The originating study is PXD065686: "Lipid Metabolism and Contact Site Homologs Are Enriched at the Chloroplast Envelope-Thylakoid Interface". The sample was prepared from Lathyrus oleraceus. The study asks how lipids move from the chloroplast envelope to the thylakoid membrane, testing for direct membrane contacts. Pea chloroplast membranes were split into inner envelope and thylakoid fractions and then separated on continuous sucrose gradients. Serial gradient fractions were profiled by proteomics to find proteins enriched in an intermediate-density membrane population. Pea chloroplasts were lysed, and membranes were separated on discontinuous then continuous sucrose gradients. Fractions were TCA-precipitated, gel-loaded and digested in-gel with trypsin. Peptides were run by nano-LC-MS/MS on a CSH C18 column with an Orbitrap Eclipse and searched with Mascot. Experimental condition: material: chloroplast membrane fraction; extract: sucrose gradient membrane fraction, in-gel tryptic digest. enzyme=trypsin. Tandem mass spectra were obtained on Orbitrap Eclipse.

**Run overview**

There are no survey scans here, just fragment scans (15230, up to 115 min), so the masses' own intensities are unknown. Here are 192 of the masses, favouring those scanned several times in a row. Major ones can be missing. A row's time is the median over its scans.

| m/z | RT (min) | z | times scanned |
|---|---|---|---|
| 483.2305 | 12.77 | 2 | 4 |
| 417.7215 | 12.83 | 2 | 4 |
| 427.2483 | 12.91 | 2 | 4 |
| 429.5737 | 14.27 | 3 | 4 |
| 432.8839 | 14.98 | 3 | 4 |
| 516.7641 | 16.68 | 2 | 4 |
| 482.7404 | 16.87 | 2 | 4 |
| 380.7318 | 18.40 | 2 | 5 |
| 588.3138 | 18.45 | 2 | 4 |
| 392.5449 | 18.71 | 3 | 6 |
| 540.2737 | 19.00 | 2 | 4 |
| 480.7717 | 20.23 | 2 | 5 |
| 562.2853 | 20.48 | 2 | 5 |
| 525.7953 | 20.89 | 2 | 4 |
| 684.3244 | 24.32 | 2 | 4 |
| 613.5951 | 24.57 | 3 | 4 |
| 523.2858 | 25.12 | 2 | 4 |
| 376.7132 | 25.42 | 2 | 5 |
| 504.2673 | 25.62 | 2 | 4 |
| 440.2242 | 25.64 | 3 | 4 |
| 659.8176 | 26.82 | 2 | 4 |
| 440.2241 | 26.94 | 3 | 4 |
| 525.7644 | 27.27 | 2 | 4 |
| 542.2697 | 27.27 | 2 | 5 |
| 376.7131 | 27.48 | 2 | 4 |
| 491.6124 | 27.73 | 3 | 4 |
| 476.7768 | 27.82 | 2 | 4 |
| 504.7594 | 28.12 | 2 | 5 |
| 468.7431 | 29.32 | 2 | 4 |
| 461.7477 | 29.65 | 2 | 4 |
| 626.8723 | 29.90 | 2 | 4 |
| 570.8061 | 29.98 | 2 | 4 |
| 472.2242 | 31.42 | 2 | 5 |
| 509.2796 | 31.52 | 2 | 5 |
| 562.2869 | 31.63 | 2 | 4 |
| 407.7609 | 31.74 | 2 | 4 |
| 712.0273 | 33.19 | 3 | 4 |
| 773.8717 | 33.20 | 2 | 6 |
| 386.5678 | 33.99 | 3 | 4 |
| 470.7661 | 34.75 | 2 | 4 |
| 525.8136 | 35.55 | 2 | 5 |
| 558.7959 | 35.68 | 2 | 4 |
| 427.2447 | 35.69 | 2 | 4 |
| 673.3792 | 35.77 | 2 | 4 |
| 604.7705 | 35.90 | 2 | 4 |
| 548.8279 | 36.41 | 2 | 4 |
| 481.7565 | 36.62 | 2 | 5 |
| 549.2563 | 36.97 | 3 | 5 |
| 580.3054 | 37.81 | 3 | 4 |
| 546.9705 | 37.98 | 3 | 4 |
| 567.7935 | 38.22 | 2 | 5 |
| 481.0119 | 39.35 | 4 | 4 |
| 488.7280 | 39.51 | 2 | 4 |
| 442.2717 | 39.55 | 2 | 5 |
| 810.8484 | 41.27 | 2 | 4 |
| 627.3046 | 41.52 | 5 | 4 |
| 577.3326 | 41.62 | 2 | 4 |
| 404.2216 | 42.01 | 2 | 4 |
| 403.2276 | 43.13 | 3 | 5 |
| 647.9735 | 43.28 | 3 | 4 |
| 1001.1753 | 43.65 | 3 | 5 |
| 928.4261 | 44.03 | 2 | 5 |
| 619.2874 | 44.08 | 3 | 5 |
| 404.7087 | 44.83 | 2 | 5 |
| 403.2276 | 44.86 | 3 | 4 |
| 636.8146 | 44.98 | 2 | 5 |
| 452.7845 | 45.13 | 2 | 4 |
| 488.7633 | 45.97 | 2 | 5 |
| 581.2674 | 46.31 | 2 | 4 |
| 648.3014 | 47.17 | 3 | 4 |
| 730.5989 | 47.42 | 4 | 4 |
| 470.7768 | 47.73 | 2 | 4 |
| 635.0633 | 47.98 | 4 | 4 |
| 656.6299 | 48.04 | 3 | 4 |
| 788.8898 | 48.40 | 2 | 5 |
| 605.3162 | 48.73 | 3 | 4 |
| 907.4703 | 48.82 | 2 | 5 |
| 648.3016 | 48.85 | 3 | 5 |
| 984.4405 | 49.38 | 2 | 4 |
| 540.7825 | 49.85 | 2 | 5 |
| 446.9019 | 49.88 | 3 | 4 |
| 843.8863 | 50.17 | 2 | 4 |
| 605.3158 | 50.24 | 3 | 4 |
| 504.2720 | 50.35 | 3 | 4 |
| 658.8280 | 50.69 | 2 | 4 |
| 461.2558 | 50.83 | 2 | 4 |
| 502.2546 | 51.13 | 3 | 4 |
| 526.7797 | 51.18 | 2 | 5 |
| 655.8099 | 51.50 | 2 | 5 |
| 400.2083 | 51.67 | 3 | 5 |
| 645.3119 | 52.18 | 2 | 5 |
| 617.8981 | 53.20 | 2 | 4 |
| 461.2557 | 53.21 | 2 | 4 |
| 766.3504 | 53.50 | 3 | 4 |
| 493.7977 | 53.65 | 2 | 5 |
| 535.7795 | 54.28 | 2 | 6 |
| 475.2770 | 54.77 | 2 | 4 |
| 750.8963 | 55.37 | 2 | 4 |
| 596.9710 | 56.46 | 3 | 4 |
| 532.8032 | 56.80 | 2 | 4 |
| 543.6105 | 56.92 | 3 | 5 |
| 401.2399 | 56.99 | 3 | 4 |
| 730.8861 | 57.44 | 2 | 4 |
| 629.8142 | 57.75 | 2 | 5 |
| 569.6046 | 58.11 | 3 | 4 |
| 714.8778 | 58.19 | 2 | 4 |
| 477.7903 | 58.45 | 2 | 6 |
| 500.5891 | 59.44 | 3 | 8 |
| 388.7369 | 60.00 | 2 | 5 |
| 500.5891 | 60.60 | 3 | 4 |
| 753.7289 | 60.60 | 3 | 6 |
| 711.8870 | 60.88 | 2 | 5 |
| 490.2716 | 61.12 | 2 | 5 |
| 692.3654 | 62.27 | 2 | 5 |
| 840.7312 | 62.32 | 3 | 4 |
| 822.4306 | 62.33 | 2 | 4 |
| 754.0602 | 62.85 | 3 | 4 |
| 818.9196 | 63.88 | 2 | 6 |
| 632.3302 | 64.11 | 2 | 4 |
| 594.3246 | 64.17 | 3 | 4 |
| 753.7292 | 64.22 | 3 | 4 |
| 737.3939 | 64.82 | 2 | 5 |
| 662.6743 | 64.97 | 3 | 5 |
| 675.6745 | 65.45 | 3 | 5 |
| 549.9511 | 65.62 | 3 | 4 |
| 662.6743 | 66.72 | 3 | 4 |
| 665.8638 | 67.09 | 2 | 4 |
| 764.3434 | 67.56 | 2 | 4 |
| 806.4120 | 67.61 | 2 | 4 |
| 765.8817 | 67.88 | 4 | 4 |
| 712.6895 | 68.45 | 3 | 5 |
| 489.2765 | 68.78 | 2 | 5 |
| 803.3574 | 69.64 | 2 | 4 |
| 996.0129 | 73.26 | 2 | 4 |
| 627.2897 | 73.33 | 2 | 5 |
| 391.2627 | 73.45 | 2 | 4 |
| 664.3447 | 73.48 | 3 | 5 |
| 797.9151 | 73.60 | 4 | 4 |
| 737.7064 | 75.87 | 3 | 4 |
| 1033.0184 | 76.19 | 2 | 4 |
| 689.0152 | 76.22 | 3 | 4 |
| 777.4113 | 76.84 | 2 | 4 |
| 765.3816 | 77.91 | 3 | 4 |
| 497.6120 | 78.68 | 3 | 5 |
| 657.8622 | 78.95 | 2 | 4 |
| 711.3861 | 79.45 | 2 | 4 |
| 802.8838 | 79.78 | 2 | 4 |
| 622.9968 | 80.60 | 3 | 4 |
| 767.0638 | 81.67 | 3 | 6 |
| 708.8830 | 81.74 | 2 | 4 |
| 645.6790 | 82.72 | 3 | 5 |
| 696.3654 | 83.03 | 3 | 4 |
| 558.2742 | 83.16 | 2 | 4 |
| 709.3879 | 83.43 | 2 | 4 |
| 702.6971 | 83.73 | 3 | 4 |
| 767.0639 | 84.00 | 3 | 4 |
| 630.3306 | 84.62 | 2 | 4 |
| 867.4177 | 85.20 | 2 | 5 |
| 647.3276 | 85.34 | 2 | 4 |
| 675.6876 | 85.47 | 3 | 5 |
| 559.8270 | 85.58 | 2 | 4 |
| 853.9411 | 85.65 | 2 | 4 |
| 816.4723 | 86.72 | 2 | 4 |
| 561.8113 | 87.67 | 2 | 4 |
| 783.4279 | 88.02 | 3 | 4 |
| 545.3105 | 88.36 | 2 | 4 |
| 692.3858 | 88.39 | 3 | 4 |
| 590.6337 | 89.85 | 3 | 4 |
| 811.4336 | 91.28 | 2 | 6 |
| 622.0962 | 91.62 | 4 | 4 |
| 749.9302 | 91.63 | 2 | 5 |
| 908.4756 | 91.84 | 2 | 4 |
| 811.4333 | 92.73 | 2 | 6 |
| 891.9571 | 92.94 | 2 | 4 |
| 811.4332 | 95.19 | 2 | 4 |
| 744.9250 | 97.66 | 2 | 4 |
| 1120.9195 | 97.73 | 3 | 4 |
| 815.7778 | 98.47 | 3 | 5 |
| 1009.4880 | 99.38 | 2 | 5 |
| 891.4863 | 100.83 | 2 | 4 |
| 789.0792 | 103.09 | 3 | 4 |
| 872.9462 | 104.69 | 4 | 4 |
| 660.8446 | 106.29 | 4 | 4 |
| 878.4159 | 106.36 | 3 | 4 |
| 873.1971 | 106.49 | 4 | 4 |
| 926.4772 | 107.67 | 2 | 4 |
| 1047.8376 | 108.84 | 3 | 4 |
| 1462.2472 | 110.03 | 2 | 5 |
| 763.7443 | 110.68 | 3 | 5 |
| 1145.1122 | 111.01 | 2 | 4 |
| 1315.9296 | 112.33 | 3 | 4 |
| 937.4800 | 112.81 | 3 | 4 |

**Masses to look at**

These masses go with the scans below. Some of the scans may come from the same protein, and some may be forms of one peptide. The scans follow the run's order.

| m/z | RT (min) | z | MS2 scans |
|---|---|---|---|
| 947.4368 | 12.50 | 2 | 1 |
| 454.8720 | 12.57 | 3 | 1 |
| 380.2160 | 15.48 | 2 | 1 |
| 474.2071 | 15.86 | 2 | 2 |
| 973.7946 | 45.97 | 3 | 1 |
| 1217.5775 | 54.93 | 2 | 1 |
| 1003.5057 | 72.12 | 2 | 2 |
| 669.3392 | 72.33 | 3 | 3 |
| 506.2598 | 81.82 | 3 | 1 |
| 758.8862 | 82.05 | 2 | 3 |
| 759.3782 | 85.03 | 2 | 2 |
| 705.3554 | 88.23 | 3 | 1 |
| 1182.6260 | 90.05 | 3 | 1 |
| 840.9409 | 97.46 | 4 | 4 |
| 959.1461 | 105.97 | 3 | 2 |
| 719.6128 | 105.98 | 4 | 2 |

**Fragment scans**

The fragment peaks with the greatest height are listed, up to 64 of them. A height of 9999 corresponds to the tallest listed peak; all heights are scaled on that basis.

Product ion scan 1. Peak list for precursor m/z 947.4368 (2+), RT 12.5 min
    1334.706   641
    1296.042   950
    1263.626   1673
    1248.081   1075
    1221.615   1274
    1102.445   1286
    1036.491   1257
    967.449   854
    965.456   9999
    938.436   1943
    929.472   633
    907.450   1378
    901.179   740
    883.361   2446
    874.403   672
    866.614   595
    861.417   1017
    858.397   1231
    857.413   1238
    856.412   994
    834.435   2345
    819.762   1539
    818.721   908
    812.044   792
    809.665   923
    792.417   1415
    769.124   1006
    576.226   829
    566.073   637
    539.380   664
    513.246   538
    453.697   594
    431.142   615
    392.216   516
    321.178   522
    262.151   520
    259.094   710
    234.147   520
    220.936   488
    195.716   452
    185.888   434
Explained peaks: 234.147 = y2 | 321.178 = y3 | 392.216 = y4 | 792.417 = y8 | 907.450 = y9 | 1036.491 = y10 | 1221.615 = y12 | 1334.706 = y13 | 861.417 = y16^2 | 431.142 = b4 | 858.397 = b8 | 1102.445 = b10 | 938.436 = precursor-H2O^2
Possible sequences:
- GDEEELGKEN(+0.98)NKSAASSK - 95%
Protein: Oxygen-evolving enhancer protein 1, chloroplastic (PSBO, P14226)

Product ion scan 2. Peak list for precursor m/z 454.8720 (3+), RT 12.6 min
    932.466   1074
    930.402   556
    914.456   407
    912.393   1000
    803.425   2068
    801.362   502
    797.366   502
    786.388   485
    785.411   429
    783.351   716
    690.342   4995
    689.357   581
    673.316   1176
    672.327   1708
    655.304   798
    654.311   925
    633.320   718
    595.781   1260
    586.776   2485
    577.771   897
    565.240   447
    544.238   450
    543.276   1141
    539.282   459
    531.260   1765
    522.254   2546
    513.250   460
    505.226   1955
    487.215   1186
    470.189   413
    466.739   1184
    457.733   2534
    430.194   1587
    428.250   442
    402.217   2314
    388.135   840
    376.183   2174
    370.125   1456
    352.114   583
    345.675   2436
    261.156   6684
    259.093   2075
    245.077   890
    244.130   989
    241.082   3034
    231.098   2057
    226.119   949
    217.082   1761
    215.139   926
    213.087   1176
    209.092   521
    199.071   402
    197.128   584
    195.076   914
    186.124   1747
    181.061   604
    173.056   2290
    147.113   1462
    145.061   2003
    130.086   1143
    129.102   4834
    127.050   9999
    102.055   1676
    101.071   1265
Against scan 1, the neutral mass is about 531.26 Da lighter. Shifted by that mass: scan 1's y8 to 261.156 (y2 here), y9 to 376.183 (y3 here), y10 to 505.226 (y4 here), y12 to 690.342 (y6 here), y13 to 803.425 (y7 here).
Explained peaks: 147.113 = y1 | 261.156 = y2 | 376.183 = y3 | 505.226 = y4 | 633.320 = y5 | 690.342 = y6 | 345.675 = y6^2 | 803.425 = y7 | 402.217 = y7^2 | 932.466 = y8 | 466.739 = y8^2 | 531.260 = y9^2 | 595.781 = y10^2 | 173.056 = b2 | 129.102 = y1-H2O | 130.086 = y1-NH3 | 244.130 = y2-NH3 | 487.215 = y4-H2O | 672.327 = y6-H2O | 673.316 = y6-NH3 | 785.411 = y7-H2O | 914.456 = y8-H2O | 457.733 = y8-H2O^2 | 522.254 = y9-H2O^2 | 586.776 = y10-H2O^2 | 145.061 = a2 | 186.124 = GK internal | 217.082 = DE-CO internal | 231.098 = EE-CO internal | 241.082 = EE-H2O internal | 245.077 = DE internal | 259.093 = EE internal | 370.125 = EEE-H2O internal | 388.135 = EEE internal | 428.250 = ELGK internal | 430.194 = GKEN(+0.98) internal | 102.055 = imm. E
Possible sequences:
- GDEEELGKEN(+0.98)NK - 95%
Protein: Oxygen-evolving enhancer protein 1, chloroplastic (PSBO, P14226)

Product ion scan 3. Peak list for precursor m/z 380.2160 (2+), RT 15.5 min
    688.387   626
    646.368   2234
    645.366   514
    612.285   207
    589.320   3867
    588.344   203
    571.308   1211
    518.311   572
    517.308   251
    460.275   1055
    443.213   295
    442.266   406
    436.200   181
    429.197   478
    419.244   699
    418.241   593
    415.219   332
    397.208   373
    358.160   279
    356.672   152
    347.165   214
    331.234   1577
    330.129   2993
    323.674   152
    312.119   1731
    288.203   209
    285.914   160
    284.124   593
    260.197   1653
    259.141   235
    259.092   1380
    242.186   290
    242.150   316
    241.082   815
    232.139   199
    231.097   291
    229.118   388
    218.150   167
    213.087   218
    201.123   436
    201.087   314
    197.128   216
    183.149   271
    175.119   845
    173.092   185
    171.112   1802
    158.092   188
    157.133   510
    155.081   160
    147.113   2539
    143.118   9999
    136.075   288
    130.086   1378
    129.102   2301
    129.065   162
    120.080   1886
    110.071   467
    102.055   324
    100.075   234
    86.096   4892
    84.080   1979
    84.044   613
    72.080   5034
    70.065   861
Explained peaks: 147.113 = y1 | 260.197 = y2 | 331.234 = y3 | 460.275 = y4 | 589.320 = y5 | 688.387 = y6 | 171.112 = b2 | 429.197 = b4 | 129.102 = y1-H2O | 130.086 = y1-NH3 | 242.186 = y2-H2O | 442.266 = y4-H2O | 571.308 = y5-H2O | 143.118 = a2 | 173.092 = EA-CO internal | 201.087 = EA internal | 201.123 = VE-CO internal | 229.118 = VE internal | 231.097 = EE-CO internal | 241.082 = EE-H2O internal | 259.092 = EE internal | 312.119 = EEA-H2O internal | 330.129 = EEA internal | 358.160 = VEE internal | 443.213 = EEAI internal | 72.080 = imm. V | 84.044 = imm. E-H2O | 84.080 = imm. K-NH3 | 86.096 = imm. L/I | 102.055 = imm. E
Possible sequences:
- AVEEAIK - 99%
Protein: protein-serine/threonine phosphatase (KIW84_052355, A0A9D5AF47)
Likely co-fragmented peptide: IGAVAATR, 2+, precursor 379.73. Ions: 175.119 = y1 | 242.150 = b3 | 418.241 = y4 | 517.308 = y5 | 588.344 = y6 | 645.366 = y7

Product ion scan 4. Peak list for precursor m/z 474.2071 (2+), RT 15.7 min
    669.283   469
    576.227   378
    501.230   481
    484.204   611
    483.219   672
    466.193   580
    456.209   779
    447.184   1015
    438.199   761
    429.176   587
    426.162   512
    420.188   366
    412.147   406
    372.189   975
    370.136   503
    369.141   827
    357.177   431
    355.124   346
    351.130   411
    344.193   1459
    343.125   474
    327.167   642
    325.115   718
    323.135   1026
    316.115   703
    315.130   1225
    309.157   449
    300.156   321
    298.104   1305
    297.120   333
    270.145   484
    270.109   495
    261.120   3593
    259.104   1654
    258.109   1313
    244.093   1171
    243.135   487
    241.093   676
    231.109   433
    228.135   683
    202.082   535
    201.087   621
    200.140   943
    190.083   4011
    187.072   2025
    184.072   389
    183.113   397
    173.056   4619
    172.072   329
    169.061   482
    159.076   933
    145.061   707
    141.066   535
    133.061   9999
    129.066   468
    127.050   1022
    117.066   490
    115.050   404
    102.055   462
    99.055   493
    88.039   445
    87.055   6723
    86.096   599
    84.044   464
Explained peaks: 133.061 = y1 | 190.083 = y2 | 261.120 = y3 | 447.184 = y5 | 576.227 = y6 | 145.061 = b2 | 259.104 = b3 | 372.189 = b4 | 501.230 = b5 | 115.050 = y1-H2O | 172.072 = y2-H2O | 173.056 = y2-NH3 | 244.093 = y3-NH3 | 429.176 = y5-H2O | 127.050 = b2-H2O | 241.093 = b3-H2O | 483.219 = b5-H2O | 484.204 = b5-NH3 | 669.283 = b7-H2O | 117.066 = a2 | 231.109 = a3 | 344.193 = a4 | 129.066 = AG internal | 159.076 = EG-CO internal | 169.061 = EG-H2O internal | 184.072 = SN-H2O internal | 187.072 = EG internal | 200.140 = NL-CO internal | 201.087 = EA internal | 202.082 = SN internal | 228.135 = NL internal | 243.135 = LE internal | 258.109 = GEA internal | 298.104 = EGE-H2O internal | 300.156 = LEG internal | 315.130 = GEAG internal | 316.115 = EGE internal | 357.177 = NLE internal | 84.044 = imm. E-H2O | 86.096 = imm. L/I | 87.055 = imm. N | 102.055 = imm. E
Possible sequences:
- GSNLEGEAGN - 99%
Protein: Protein FATTY ACID EXPORT 3, chloroplastic (KIW84_033921, A0A9D4XY60)

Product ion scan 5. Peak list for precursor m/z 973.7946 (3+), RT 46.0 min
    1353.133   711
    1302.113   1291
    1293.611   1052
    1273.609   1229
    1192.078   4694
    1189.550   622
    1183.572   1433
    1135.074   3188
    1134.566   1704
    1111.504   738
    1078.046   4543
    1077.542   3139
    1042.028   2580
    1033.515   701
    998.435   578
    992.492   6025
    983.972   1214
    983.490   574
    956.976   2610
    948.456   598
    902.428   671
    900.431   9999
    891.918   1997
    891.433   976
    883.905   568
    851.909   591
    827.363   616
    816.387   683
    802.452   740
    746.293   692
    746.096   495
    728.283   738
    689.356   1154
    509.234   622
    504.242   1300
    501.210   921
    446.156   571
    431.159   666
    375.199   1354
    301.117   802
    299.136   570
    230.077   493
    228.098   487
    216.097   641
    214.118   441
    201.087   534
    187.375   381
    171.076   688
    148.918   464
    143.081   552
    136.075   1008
Explained peaks: 375.199 = y3 | 504.242 = y4 | 689.356 = y6 | 802.452 = y7 | 816.387 = y15^2 | 851.909 = y16^2 | 900.431 = y17^2 | 956.976 = y18^2 | 992.492 = y19^2 | 1042.028 = y20^2 | 1077.542 = y21^2 | 1134.566 = y22^2 | 1192.078 = y23^2 | 1273.609 = y24^2 | 1302.113 = y25^2 | 216.097 = b3 | 891.433 = y17-H2O^2 | 891.918 = y17-NH3^2 | 948.456 = y18-NH3^2 | 983.490 = y19-H2O^2 | 983.972 = y19-NH3^2 | 1033.515 = y20-NH3^2 | 1183.572 = y23-NH3^2 | 1293.611 = y25-NH3^2 | 299.136 = b4-H2O | 230.077 = DN internal | 301.117 = DNA internal | 136.075 = imm. Y | 1078.046 = y21^2+i | 1135.074 = y22^2+i
Possible sequences:
- GASTGYDNAVALPAGGRGDEEELGKENNK - 99%
Protein: Oxygen-evolving enhancer protein 1, chloroplastic (PSBO, P14226)

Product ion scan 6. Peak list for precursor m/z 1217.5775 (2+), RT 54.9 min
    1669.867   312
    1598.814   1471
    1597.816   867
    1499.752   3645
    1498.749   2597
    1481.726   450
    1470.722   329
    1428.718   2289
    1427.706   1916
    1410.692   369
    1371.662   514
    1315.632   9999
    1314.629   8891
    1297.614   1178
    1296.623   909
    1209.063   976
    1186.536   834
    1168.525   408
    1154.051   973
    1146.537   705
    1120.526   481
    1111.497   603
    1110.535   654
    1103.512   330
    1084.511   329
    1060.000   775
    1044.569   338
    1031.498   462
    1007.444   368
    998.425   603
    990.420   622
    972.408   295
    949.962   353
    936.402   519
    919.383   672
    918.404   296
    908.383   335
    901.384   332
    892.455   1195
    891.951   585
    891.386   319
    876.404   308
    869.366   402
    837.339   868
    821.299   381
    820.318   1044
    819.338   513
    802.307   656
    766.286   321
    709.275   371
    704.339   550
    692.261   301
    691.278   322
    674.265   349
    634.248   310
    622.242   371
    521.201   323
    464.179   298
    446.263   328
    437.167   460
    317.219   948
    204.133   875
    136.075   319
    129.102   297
Explained peaks: 204.133 = y2 | 317.219 = y3 | 446.263 = y4 | 704.339 = y6 | 876.404 = y8 | 1146.537 = y11 | 1314.629 = y13 | 1427.706 = y14 | 1498.749 = y15 | 1597.816 = y16 | 891.951 = y18^2 | 837.339 = b9 | 936.402 = b10 | 1007.444 = b11 | 1120.526 = b12 | 129.102 = y1-H2O | 1296.623 = y13-H2O | 1297.614 = y13-NH3 | 1410.692 = y14-NH3 | 1481.726 = y15-NH3 | 634.248 = b7-H2O | 819.338 = b9-H2O | 820.318 = b9-NH3 | 918.404 = b10-H2O | 919.383 = b10-NH3 | 990.420 = b11-NH3 | 1103.512 = b12-NH3 | 1209.063 = precursor-NH3^2 | 437.167 = TGYD internal | 464.179 = YDNA internal | 136.075 = imm. Y | 892.455 = y18^2+i | 1315.632 = y13+i | 1428.718 = y14+i | 1499.752 = y15+i | 1598.814 = y16+i
Possible sequences:
- GASTGYDNAVALPAGGRGDEEELGK - 99%
Protein: Oxygen-evolving enhancer protein 1, chloroplastic (PSBO, P14226)

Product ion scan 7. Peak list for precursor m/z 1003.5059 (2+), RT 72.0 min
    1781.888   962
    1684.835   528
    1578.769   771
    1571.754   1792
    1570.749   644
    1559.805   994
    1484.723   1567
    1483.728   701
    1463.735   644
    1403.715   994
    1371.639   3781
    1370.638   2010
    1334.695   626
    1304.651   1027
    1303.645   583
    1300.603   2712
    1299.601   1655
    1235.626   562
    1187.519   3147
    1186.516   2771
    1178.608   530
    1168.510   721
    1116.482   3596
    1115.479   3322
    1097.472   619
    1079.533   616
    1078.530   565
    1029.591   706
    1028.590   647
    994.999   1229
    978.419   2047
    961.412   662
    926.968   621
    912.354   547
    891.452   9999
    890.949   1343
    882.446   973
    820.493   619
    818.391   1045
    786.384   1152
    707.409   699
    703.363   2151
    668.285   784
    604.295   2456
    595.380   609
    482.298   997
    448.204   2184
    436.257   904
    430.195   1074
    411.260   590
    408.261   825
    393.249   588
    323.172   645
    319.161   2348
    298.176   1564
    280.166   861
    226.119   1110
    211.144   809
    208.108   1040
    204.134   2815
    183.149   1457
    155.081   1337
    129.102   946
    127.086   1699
Explained peaks: 204.134 = y2 | 319.161 = y3 | 448.204 = y4 | 604.295 = y6 | 703.363 = y7 | 818.391 = y8 | 978.419 = y9 | 1115.479 = y10 | 1186.516 = y11 | 1299.601 = y12 | 1370.638 = y13 | 1483.728 = y14 | 1570.749 = y15 | 890.949 = y17^2 | 155.081 = b2 | 226.119 = b3 | 323.172 = b4 | 436.257 = b5 | 707.409 = b8 | 820.493 = b9 | 1028.590 = b11 | 1303.645 = b13 | 129.102 = y1-H2O | 430.195 = y4-H2O | 1097.472 = y10-H2O | 1168.510 = y11-H2O | 208.108 = b3-H2O | 127.086 = a2 | 408.261 = a5 | 994.999 = precursor-NH3^2 | 183.149 = PL-CO internal | 211.144 = PL internal | 280.166 = PLS-H2O internal | 298.176 = PLS internal | 411.260 = PLSL internal | 482.298 = PLSLA internal | 595.380 = PLSLAL internal | 1029.591 = b11+i | 1116.482 = y10+i | 1187.519 = y11+i
Possible sequences:
- GPAPLSLALAHC(+57.02)DVGVEDGK - 99%
Protein: Cytochrome b6-f complex iron-sulfur subunit, chloroplastic (petC, P26291)

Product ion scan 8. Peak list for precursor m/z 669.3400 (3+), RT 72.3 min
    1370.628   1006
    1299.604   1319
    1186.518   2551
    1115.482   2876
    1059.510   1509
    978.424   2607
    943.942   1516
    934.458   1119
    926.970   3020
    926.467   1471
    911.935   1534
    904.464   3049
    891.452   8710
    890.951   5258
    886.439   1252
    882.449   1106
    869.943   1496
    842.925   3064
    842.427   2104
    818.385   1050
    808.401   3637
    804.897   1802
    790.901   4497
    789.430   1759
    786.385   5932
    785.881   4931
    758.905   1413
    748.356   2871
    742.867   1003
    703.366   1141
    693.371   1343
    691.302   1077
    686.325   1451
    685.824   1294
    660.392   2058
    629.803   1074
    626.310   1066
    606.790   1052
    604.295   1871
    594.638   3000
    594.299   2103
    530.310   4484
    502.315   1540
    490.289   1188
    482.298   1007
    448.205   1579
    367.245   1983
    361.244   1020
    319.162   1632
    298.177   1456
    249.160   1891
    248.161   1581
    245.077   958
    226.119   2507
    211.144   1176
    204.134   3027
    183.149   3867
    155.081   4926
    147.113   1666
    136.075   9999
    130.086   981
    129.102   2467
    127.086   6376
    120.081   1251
The same neutral mass as scan 7, at another charge and at about the same time. The peaks in common include that scan's y7, y8, y9, y10, y11, y12, y13 and y17^2.
Explained peaks: 147.113 = y1 | 204.134 = y2 | 319.162 = y3 | 448.205 = y4 | 604.295 = y6 | 703.366 = y7 | 818.385 = y8 | 978.424 = y9 | 1115.482 = y10 | 1186.518 = y11 | 1299.604 = y12 | 1370.628 = y13 | 685.824 = y13^2 | 785.881 = y15^2 | 842.427 = y16^2 | 890.951 = y17^2 | 594.299 = y17^3 | 926.467 = y18^2 | 155.081 = b2 | 226.119 = b3 | 129.102 = y1-H2O | 130.086 = y1-NH3 | 127.086 = a2 | 298.177 = PLS internal | 482.298 = PLSLA internal | 594.638 = y17^3+i | 686.325 = y13^2+i | 786.385 = y15^2+i | 842.925 = y16^2+i | 891.452 = y17^2+i | 926.970 = y18^2+i
Possible sequences:
- GPAPLSLALAHC(+57.02)DVGVEDGK - 99%
Protein: Cytochrome b6-f complex iron-sulfur subunit, chloroplastic (petC, P26291)

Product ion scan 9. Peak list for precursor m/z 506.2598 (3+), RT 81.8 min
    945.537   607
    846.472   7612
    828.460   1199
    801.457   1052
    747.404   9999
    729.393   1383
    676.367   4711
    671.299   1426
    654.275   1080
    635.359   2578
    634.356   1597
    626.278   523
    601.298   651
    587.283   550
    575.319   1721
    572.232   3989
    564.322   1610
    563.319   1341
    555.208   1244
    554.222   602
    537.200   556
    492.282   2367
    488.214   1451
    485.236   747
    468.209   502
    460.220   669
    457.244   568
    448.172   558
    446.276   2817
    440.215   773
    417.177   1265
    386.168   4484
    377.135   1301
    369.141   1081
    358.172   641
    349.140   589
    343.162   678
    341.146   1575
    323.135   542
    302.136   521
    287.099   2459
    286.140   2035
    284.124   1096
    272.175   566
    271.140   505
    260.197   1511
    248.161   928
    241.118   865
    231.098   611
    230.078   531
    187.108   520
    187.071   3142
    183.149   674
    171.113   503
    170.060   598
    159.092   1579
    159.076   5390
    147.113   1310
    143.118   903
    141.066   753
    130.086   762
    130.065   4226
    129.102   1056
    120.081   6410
Explained peaks: 147.113 = y1 | 260.197 = y2 | 446.276 = y3 | 575.319 = y4 | 676.367 = y5 | 747.404 = y6 | 846.472 = y7 | 945.537 = y8 | 187.071 = b2 | 286.140 = b3 | 343.162 = b4 | 572.232 = b6 | 671.299 = b7 | 129.102 = y1-H2O | 130.086 = y1-NH3 | 729.393 = y6-H2O | 828.460 = y7-H2O | 554.222 = b6-H2O | 555.208 = b6-NH3 | 654.275 = b7-NH3 | 159.076 = a2 | 143.118 = AV-CO internal | 171.113 = AV internal | 230.078 = ND internal | 231.098 = TE internal | 271.140 = VGN internal | 284.124 = ATE-H2O internal | 287.099 = GND internal | 302.136 = ATE internal | 386.168 = VGND internal | 417.177 = TEW internal | 488.214 = ATEW internal | 159.092 = imm. W
Possible sequences:
- DAVGNDVVATEWLK - 99%
Protein: Cytochrome b6-f complex iron-sulfur subunit, chloroplastic (petC, P26291)

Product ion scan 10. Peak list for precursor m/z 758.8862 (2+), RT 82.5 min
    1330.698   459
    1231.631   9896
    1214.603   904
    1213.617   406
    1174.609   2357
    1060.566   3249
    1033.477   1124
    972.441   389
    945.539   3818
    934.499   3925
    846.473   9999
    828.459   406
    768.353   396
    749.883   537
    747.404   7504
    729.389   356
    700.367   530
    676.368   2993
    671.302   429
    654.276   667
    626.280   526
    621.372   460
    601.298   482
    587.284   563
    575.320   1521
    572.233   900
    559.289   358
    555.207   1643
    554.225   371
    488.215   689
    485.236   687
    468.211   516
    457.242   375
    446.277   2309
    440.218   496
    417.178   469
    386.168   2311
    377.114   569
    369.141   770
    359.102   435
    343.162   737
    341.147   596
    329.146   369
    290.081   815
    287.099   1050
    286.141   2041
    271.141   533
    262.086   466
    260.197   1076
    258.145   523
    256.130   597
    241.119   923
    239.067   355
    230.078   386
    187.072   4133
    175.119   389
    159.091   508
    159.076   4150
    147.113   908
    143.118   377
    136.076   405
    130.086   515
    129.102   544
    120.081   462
Same neutral mass as scan 9, at another charge. Recurring here: scan 9's y1, y2, y3, y4, y5, y6, y7 and y8.
Explained peaks: 147.113 = y1 | 260.197 = y2 | 446.277 = y3 | 575.320 = y4 | 676.368 = y5 | 747.404 = y6 | 846.473 = y7 | 945.539 = y8 | 1060.566 = y9 | 1174.609 = y10 | 1231.631 = y11 | 1330.698 = y12 | 187.072 = b2 | 286.141 = b3 | 343.162 = b4 | 572.233 = b6 | 671.302 = b7 | 129.102 = y1-H2O | 130.086 = y1-NH3 | 729.389 = y6-H2O | 828.459 = y7-H2O | 1213.617 = y11-H2O | 1214.603 = y11-NH3 | 554.225 = b6-H2O | 555.207 = b6-NH3 | 654.276 = b7-NH3 | 159.076 = a2 | 258.145 = a3 | 749.883 = precursor-H2O^2 | 230.078 = ND internal | 271.141 = VGN internal | 287.099 = GND internal | 329.146 = NDV internal | 386.168 = VGND internal | 417.178 = TEW internal | 488.215 = ATEW internal | 159.091 = imm. W
Possible sequences:
- DAVGNDVVATEWLK - 99%
Protein: Cytochrome b6-f complex iron-sulfur subunit, chloroplastic (petC, P26291)

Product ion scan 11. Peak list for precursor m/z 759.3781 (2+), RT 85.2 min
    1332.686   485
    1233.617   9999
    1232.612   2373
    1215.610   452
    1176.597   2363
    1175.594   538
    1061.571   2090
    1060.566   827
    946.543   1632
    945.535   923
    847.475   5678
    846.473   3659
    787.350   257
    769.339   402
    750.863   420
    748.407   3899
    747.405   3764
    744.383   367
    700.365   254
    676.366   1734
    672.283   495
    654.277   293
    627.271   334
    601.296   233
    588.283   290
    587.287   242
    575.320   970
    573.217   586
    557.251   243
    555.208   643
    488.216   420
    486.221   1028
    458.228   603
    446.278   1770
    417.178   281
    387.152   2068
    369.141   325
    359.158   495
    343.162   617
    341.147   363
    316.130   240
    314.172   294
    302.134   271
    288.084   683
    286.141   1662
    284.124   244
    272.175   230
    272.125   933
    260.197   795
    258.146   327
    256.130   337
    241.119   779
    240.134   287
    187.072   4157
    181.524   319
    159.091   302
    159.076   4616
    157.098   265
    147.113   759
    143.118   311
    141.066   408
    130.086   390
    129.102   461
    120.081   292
Relative to scan 10, this peptide measures about 0.98 Da heavier. Recurring here: scan 10's y2, y3, y4, y5, y6, y7, y8 and y9. Shifted by that mass: scan 10's b6 to 573.217, b7 to 672.283, y10 to 1175.594, y11 to 1232.612.
Explained peaks: 147.113 = y1 | 260.197 = y2 | 446.278 = y3 | 575.320 = y4 | 676.366 = y5 | 747.405 = y6 | 846.473 = y7 | 945.535 = y8 | 1060.566 = y9 | 1175.594 = y10 | 1232.612 = y11 | 187.072 = b2 | 286.141 = b3 | 343.162 = b4 | 573.217 = b6 | 672.283 = b7 | 129.102 = y1-H2O | 130.086 = y1-NH3 | 555.208 = b6-H2O | 654.277 = b7-H2O | 159.076 = a2 | 258.146 = a3 | 750.863 = precursor-NH3^2 | 157.098 = VG internal | 272.125 = VGN(+0.98) internal | 284.124 = ATE-H2O internal | 288.084 = GN(+0.98)D internal | 302.134 = ATE internal | 314.172 = DVV internal | 316.130 = EW internal | 387.152 = VGN(+0.98)D internal | 417.178 = TEW internal | 488.216 = ATEW internal | 159.091 = imm. W
Possible sequences:
- DAVGN(+0.98)DVVATEWLK - 99%
Protein: Cytochrome b6-f complex iron-sulfur subunit, chloroplastic (petC, P26291)

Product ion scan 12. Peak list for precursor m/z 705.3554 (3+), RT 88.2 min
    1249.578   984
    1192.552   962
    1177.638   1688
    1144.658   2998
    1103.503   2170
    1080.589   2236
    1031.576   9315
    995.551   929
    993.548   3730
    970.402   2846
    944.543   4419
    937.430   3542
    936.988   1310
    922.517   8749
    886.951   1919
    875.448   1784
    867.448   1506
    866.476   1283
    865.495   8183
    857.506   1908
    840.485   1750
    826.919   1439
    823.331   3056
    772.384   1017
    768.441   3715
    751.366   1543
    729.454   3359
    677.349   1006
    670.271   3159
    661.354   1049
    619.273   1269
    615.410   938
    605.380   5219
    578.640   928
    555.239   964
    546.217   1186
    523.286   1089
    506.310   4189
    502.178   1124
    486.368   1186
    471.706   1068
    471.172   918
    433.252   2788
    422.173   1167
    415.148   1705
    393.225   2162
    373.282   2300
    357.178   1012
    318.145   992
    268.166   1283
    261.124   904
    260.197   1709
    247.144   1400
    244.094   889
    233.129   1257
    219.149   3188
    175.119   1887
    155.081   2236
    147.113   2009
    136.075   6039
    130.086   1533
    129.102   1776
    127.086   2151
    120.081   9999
Explained peaks: 175.119 = y1 | 393.225 = y3 | 506.310 = y4 | 605.380 = y5 | 768.441 = y6 | 865.495 = y7 | 433.252 = y7^2 | 922.517 = y8 | 993.548 = y9 | 1080.589 = y10 | 1177.638 = y11 | 155.081 = b2 | 268.166 = b3 | 523.286 = b6 | 937.430 = b10 | 1192.552 = b13 | 1249.578 = b14 | 1103.503 = b12-H2O | 127.086 = a2 | 233.129 = PY-CO internal | 261.124 = PY internal | 318.145 = GPY internal | 415.148 = PSDD internal | 555.239 = PASPSD internal | 120.081 = imm. F | 136.075 = imm. Y
Possible sequences:
- GPLPASPSDDPSAGPYVLAFR - 99%
Protein: Uncharacterized protein (KIW84_032157, A0A9D4XUD1)
Likely co-fragmented peptide: VFEQDM(+15.99)GFLSSQNEILLK, 3+, precursor 705.35. Ions: 147.113 = y1 | 247.144 = b2 | 260.197 = y2 | 373.282 = y3 | 486.368 = y4 | 615.410 = y5 | 619.273 = b5 | 729.454 = y6 | 823.331 = b7 | 857.506 = y7 | 944.543 = y8 | 970.402 = b8 | 1031.576 = y9 | 1144.658 = y10

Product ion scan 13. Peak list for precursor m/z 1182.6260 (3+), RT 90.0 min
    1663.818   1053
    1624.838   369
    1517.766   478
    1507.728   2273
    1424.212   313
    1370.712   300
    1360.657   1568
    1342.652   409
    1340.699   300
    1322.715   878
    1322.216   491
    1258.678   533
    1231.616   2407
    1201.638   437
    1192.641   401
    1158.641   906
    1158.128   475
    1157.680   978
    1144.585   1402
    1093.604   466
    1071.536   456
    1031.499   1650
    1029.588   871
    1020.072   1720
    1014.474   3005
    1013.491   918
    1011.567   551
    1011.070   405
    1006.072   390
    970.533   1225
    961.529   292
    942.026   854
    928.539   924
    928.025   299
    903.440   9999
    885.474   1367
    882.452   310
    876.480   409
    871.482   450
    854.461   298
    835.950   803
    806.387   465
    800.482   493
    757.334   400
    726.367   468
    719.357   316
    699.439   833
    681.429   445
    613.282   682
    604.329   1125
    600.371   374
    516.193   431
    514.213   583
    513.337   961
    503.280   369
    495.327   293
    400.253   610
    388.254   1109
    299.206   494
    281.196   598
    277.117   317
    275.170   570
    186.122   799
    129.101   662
Explained peaks: 275.170 = y3 | 388.254 = y4 | 503.280 = y5 | 604.329 = y6 | 719.357 = y7 | 806.387 = y8 | 903.440 = y9 | 1031.499 = y10 | 1144.585 = y11 | 1231.616 = y12 | 1360.657 = y13 | 1507.728 = y14 | 1663.818 = y16 | 1424.212 = y27^2 | 186.122 = b2 | 299.206 = b3 | 400.253 = b4 | 513.337 = b5 | 600.371 = b6 | 699.439 = b7 | 800.482 = b8 | 928.539 = b9 | 1029.588 = b10 | 1157.680 = b11 | 835.950 = b16^2 | 885.474 = b17^2 | 942.026 = b18^2 | 970.533 = b19^2 | 1020.072 = b20^2 | 1093.604 = b21^2 | 1158.128 = b22^2 | 1201.638 = b23^2 | 1322.216 = b25^2 | 129.101 = y1-H2O | 1013.491 = y10-H2O | 1014.474 = y10-NH3 | 1342.652 = y13-H2O | 281.196 = b3-H2O | 495.327 = b5-H2O | 681.429 = b7-H2O | 876.480 = b17-H2O^2 | 961.529 = b19-H2O^2 | 1011.070 = b20-H2O^2 | 1192.641 = b23-H2O^2 | 277.117 = FE internal | 514.213 = PETGE internal | 516.193 = PSDTD internal | 613.282 = PETGEV internal | 1011.567 = b20-H2O^2+i | 1322.715 = b25^2+i
Possible sequences:
- GKITLSVTQTKPETGEVIGVFESIQPSDTDLGAK - 99%
Protein: Oxygen-evolving enhancer protein 1, chloroplastic (PSBO, P14226)

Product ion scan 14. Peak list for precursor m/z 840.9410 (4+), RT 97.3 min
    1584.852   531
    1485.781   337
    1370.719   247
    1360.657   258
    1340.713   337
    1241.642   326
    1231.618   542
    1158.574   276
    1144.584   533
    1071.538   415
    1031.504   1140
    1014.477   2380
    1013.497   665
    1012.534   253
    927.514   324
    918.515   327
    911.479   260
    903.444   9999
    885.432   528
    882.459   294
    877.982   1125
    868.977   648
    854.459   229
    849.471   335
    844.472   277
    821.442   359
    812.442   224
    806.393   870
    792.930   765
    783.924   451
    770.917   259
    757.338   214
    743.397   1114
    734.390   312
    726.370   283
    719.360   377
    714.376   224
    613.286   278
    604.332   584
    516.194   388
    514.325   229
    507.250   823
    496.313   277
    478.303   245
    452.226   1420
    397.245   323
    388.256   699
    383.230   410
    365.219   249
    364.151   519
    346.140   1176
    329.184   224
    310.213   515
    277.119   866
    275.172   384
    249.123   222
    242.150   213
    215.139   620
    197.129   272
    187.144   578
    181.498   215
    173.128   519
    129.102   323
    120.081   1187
Relative to scan 13, the neutral mass is about 185.12 Da lighter. The peaks in common include that scan's y6, y7, y8, y9, y10, y11, y12 and y13. Moved by the same mass, divided by the ion's charge: scan 13's b4 to 215.139 (b2 here), b7 to 514.325 (b5 here), b10 to 844.472 (b8 here), b16^2 to 743.397 (b14^2 here), b17^2 to 792.930 (b15^2 here).
Explained peaks: 275.172 = y3 | 388.256 = y4 | 604.332 = y6 | 719.360 = y7 | 806.393 = y8 | 903.444 = y9 | 452.226 = y9^2 | 1031.504 = y10 | 1144.584 = y11 | 1231.618 = y12 | 1360.657 = y13 | 215.139 = b2 | 514.325 = b5 | 844.472 = b8 | 1485.781 = b14 | 743.397 = b14^2 | 1584.852 = b15 | 792.930 = b15^2 | 849.471 = b16^2 | 877.982 = b17^2 | 927.514 = b18^2 | 129.102 = y1-H2O | 885.432 = y9-H2O | 1013.497 = y10-H2O | 1014.477 = y10-NH3 | 507.250 = y10-H2O^2 | 197.129 = b2-H2O | 310.213 = b3-H2O | 397.245 = b4-H2O | 496.313 = b5-H2O | 734.390 = b14-H2O^2 | 783.924 = b15-H2O^2 | 868.977 = b17-H2O^2 | 918.515 = b18-H2O^2 | 187.144 = a2 | 242.150 = IQ internal | 249.123 = FE-CO internal | 277.119 = FE internal | 329.184 = VTQ internal | 346.140 = FES-H2O internal | 364.151 = FES internal | 516.194 = PSDTD internal | 613.286 = PETGEV internal | 120.081 = imm. F
Possible sequences:
- ITLSVTQTKPETGEVIGVFESIQPSDTDLGAK - 99%
Protein: Oxygen-evolving enhancer protein 1, chloroplastic (PSBO, P14226)

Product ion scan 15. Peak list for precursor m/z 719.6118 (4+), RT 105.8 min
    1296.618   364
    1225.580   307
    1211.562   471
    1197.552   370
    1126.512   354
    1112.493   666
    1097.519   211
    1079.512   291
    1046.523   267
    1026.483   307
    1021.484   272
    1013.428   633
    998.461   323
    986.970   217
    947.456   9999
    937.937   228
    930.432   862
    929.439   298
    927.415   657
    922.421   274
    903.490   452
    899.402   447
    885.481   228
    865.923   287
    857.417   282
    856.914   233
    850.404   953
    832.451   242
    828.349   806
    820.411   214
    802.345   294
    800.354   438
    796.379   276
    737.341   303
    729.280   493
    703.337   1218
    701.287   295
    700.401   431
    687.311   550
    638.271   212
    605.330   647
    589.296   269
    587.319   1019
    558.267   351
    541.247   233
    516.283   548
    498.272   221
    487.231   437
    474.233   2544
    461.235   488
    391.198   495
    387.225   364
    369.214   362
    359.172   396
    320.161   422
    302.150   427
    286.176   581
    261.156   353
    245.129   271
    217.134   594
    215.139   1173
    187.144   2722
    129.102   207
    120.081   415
Explained peaks: 261.156 = y2 | 461.235 = y4 | 589.296 = y5 | 703.337 = y6 | 850.404 = y7 | 947.456 = y8 | 474.233 = y8^2 | 1046.523 = y9 | 857.417 = y15^2 | 986.970 = y17^2 | 1079.512 = y19^2 | 215.139 = b2 | 286.176 = b3 | 387.225 = b4 | 605.330 = b6 | 832.451 = b8 | 903.490 = b9 | 865.923 = b16^2 | 129.102 = y1-H2O | 929.439 = y8-H2O | 930.432 = y8-NH3 | 369.214 = b4-H2O | 516.283 = b5-H2O | 587.319 = b6-H2O | 700.401 = b7-H2O | 885.481 = b9-H2O | 856.914 = b16-H2O^2 | 187.144 = a2 | 217.134 = PF-CO internal | 245.129 = PF internal | 302.150 = ATF-H2O internal | 320.161 = ATF internal | 359.172 = C(+57.02)VV internal | 391.198 = ATFA internal | 487.231 = PFNQ internal | 558.267 = PFNQA internal | 687.311 = PFNQAE internal | 120.081 = imm. F
Possible sequences:
- TLATFAINAVC(+57.02)THLGC(+57.02)VVPFNQAENK - 99%
Protein: Cytochrome b6-f complex iron-sulfur subunit, chloroplastic (petC, P26291)

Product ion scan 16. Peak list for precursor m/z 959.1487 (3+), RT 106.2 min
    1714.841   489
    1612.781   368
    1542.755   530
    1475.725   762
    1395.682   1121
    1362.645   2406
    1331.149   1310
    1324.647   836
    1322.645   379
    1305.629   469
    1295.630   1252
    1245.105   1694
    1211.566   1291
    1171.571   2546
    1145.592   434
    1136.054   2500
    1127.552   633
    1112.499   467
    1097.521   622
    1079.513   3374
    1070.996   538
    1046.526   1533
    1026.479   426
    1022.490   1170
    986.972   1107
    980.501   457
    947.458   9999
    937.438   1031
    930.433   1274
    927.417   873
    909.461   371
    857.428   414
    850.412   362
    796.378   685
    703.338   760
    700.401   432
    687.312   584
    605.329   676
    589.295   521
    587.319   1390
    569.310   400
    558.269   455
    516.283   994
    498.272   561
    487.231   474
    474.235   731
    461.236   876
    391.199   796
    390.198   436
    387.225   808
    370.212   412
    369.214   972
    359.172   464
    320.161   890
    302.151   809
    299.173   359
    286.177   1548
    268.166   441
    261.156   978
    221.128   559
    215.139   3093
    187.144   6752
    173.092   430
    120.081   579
The same neutral mass as scan 15, in a different charge state and at about the same time. Recurring here: scan 15's y6, y7, y8, y8^2, y9, y15^2, y17^2 and y19^2.
Explained peaks: 261.156 = y2 | 390.198 = y3 | 461.236 = y4 | 589.295 = y5 | 703.338 = y6 | 850.412 = y7 | 947.458 = y8 | 474.235 = y8^2 | 1046.526 = y9 | 1145.592 = y10 | 1305.629 = y11 | 1362.645 = y12 | 1475.725 = y13 | 1612.781 = y14 | 857.428 = y15^2 | 937.438 = y16^2 | 986.972 = y17^2 | 1022.490 = y18^2 | 1079.513 = y19^2 | 1136.054 = y20^2 | 1171.571 = y21^2 | 1245.105 = y22^2 | 1295.630 = y23^2 | 1331.149 = y24^2 | 215.139 = b2 | 286.177 = b3 | 387.225 = b4 | 605.329 = b6 | 930.433 = y8-NH3 | 1070.996 = y19-NH3^2 | 1322.645 = y24-NH3^2 | 268.166 = b3-H2O | 369.214 = b4-H2O | 516.283 = b5-H2O | 587.319 = b6-H2O | 700.401 = b7-H2O | 187.144 = a2 | 173.092 = AT internal | 299.173 = AIN internal | 302.151 = ATF-H2O internal | 320.161 = ATF internal | 359.172 = C(+57.02)VV internal | 391.199 = ATFA internal | 487.231 = PFNQ internal | 558.269 = PFNQA internal | 687.312 = PFNQAE internal | 120.081 = imm. F
Possible sequences:
- TLATFAINAVC(+57.02)THLGC(+57.02)VVPFNQAENK - 99%
Protein: Cytochrome b6-f complex iron-sulfur subunit, chloroplastic (petC, P26291)

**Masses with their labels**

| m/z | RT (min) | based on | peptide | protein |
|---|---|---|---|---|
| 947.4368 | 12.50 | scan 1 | GDEEELGKEN(+0.98)NKSAASSK | PSBO |
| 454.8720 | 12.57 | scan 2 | GDEEELGKEN(+0.98)NK | PSBO |
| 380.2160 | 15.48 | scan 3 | AVEEAIK | protein-serine/threonine phosphatase (A0A9D5AF47) |
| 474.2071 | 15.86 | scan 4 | GSNLEGEAGN | Protein FATTY ACID EXPORT 3, chloroplastic (A0A9D4XY60) |
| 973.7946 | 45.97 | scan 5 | GASTGYDNAVALPAGGRGDEEELGKENNK | PSBO |
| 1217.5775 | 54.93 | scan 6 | GASTGYDNAVALPAGGRGDEEELGK | PSBO |
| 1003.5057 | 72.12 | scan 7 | GPAPLSLALAHC(+57.02)DVGVEDGK | petC |
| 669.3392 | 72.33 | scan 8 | GPAPLSLALAHC(+57.02)DVGVEDGK | petC |
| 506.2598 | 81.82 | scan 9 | DAVGNDVVATEWLK | petC |
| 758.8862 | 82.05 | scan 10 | DAVGNDVVATEWLK | petC |
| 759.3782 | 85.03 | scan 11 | DAVGN(+0.98)DVVATEWLK | petC |
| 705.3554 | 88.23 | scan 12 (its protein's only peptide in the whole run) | GPLPASPSDDPSAGPYVLAFR | Uncharacterized protein (A0A9D4XUD1) (rests on one peptide) |
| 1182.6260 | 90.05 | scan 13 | GKITLSVTQTKPETGEVIGVFESIQPSDTDLGAK | PSBO |
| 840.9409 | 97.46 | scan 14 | ITLSVTQTKPETGEVIGVFESIQPSDTDLGAK | PSBO |
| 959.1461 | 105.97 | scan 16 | TLATFAINAVC(+57.02)THLGC(+57.02)VVPFNQAENK | petC |
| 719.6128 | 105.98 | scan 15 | TLATFAINAVC(+57.02)THLGC(+57.02)VVPFNQAENK | petC |

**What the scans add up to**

- Scans 1, 2, 5, 6, 13 and 14: 6 peptides of Oxygen-evolving enhancer protein 1, chloroplastic (PSBO, P14226). These scans cover residues 244-312 of its 329 residues.
- Scans 7, 8, 9, 10, 11, 15 and 16: 3 peptides of Cytochrome b6-f complex iron-sulfur subunit, chloroplastic (petC, P26291). These scans cover residues 107-120, 147-172 and 191-210 of its 230 residues.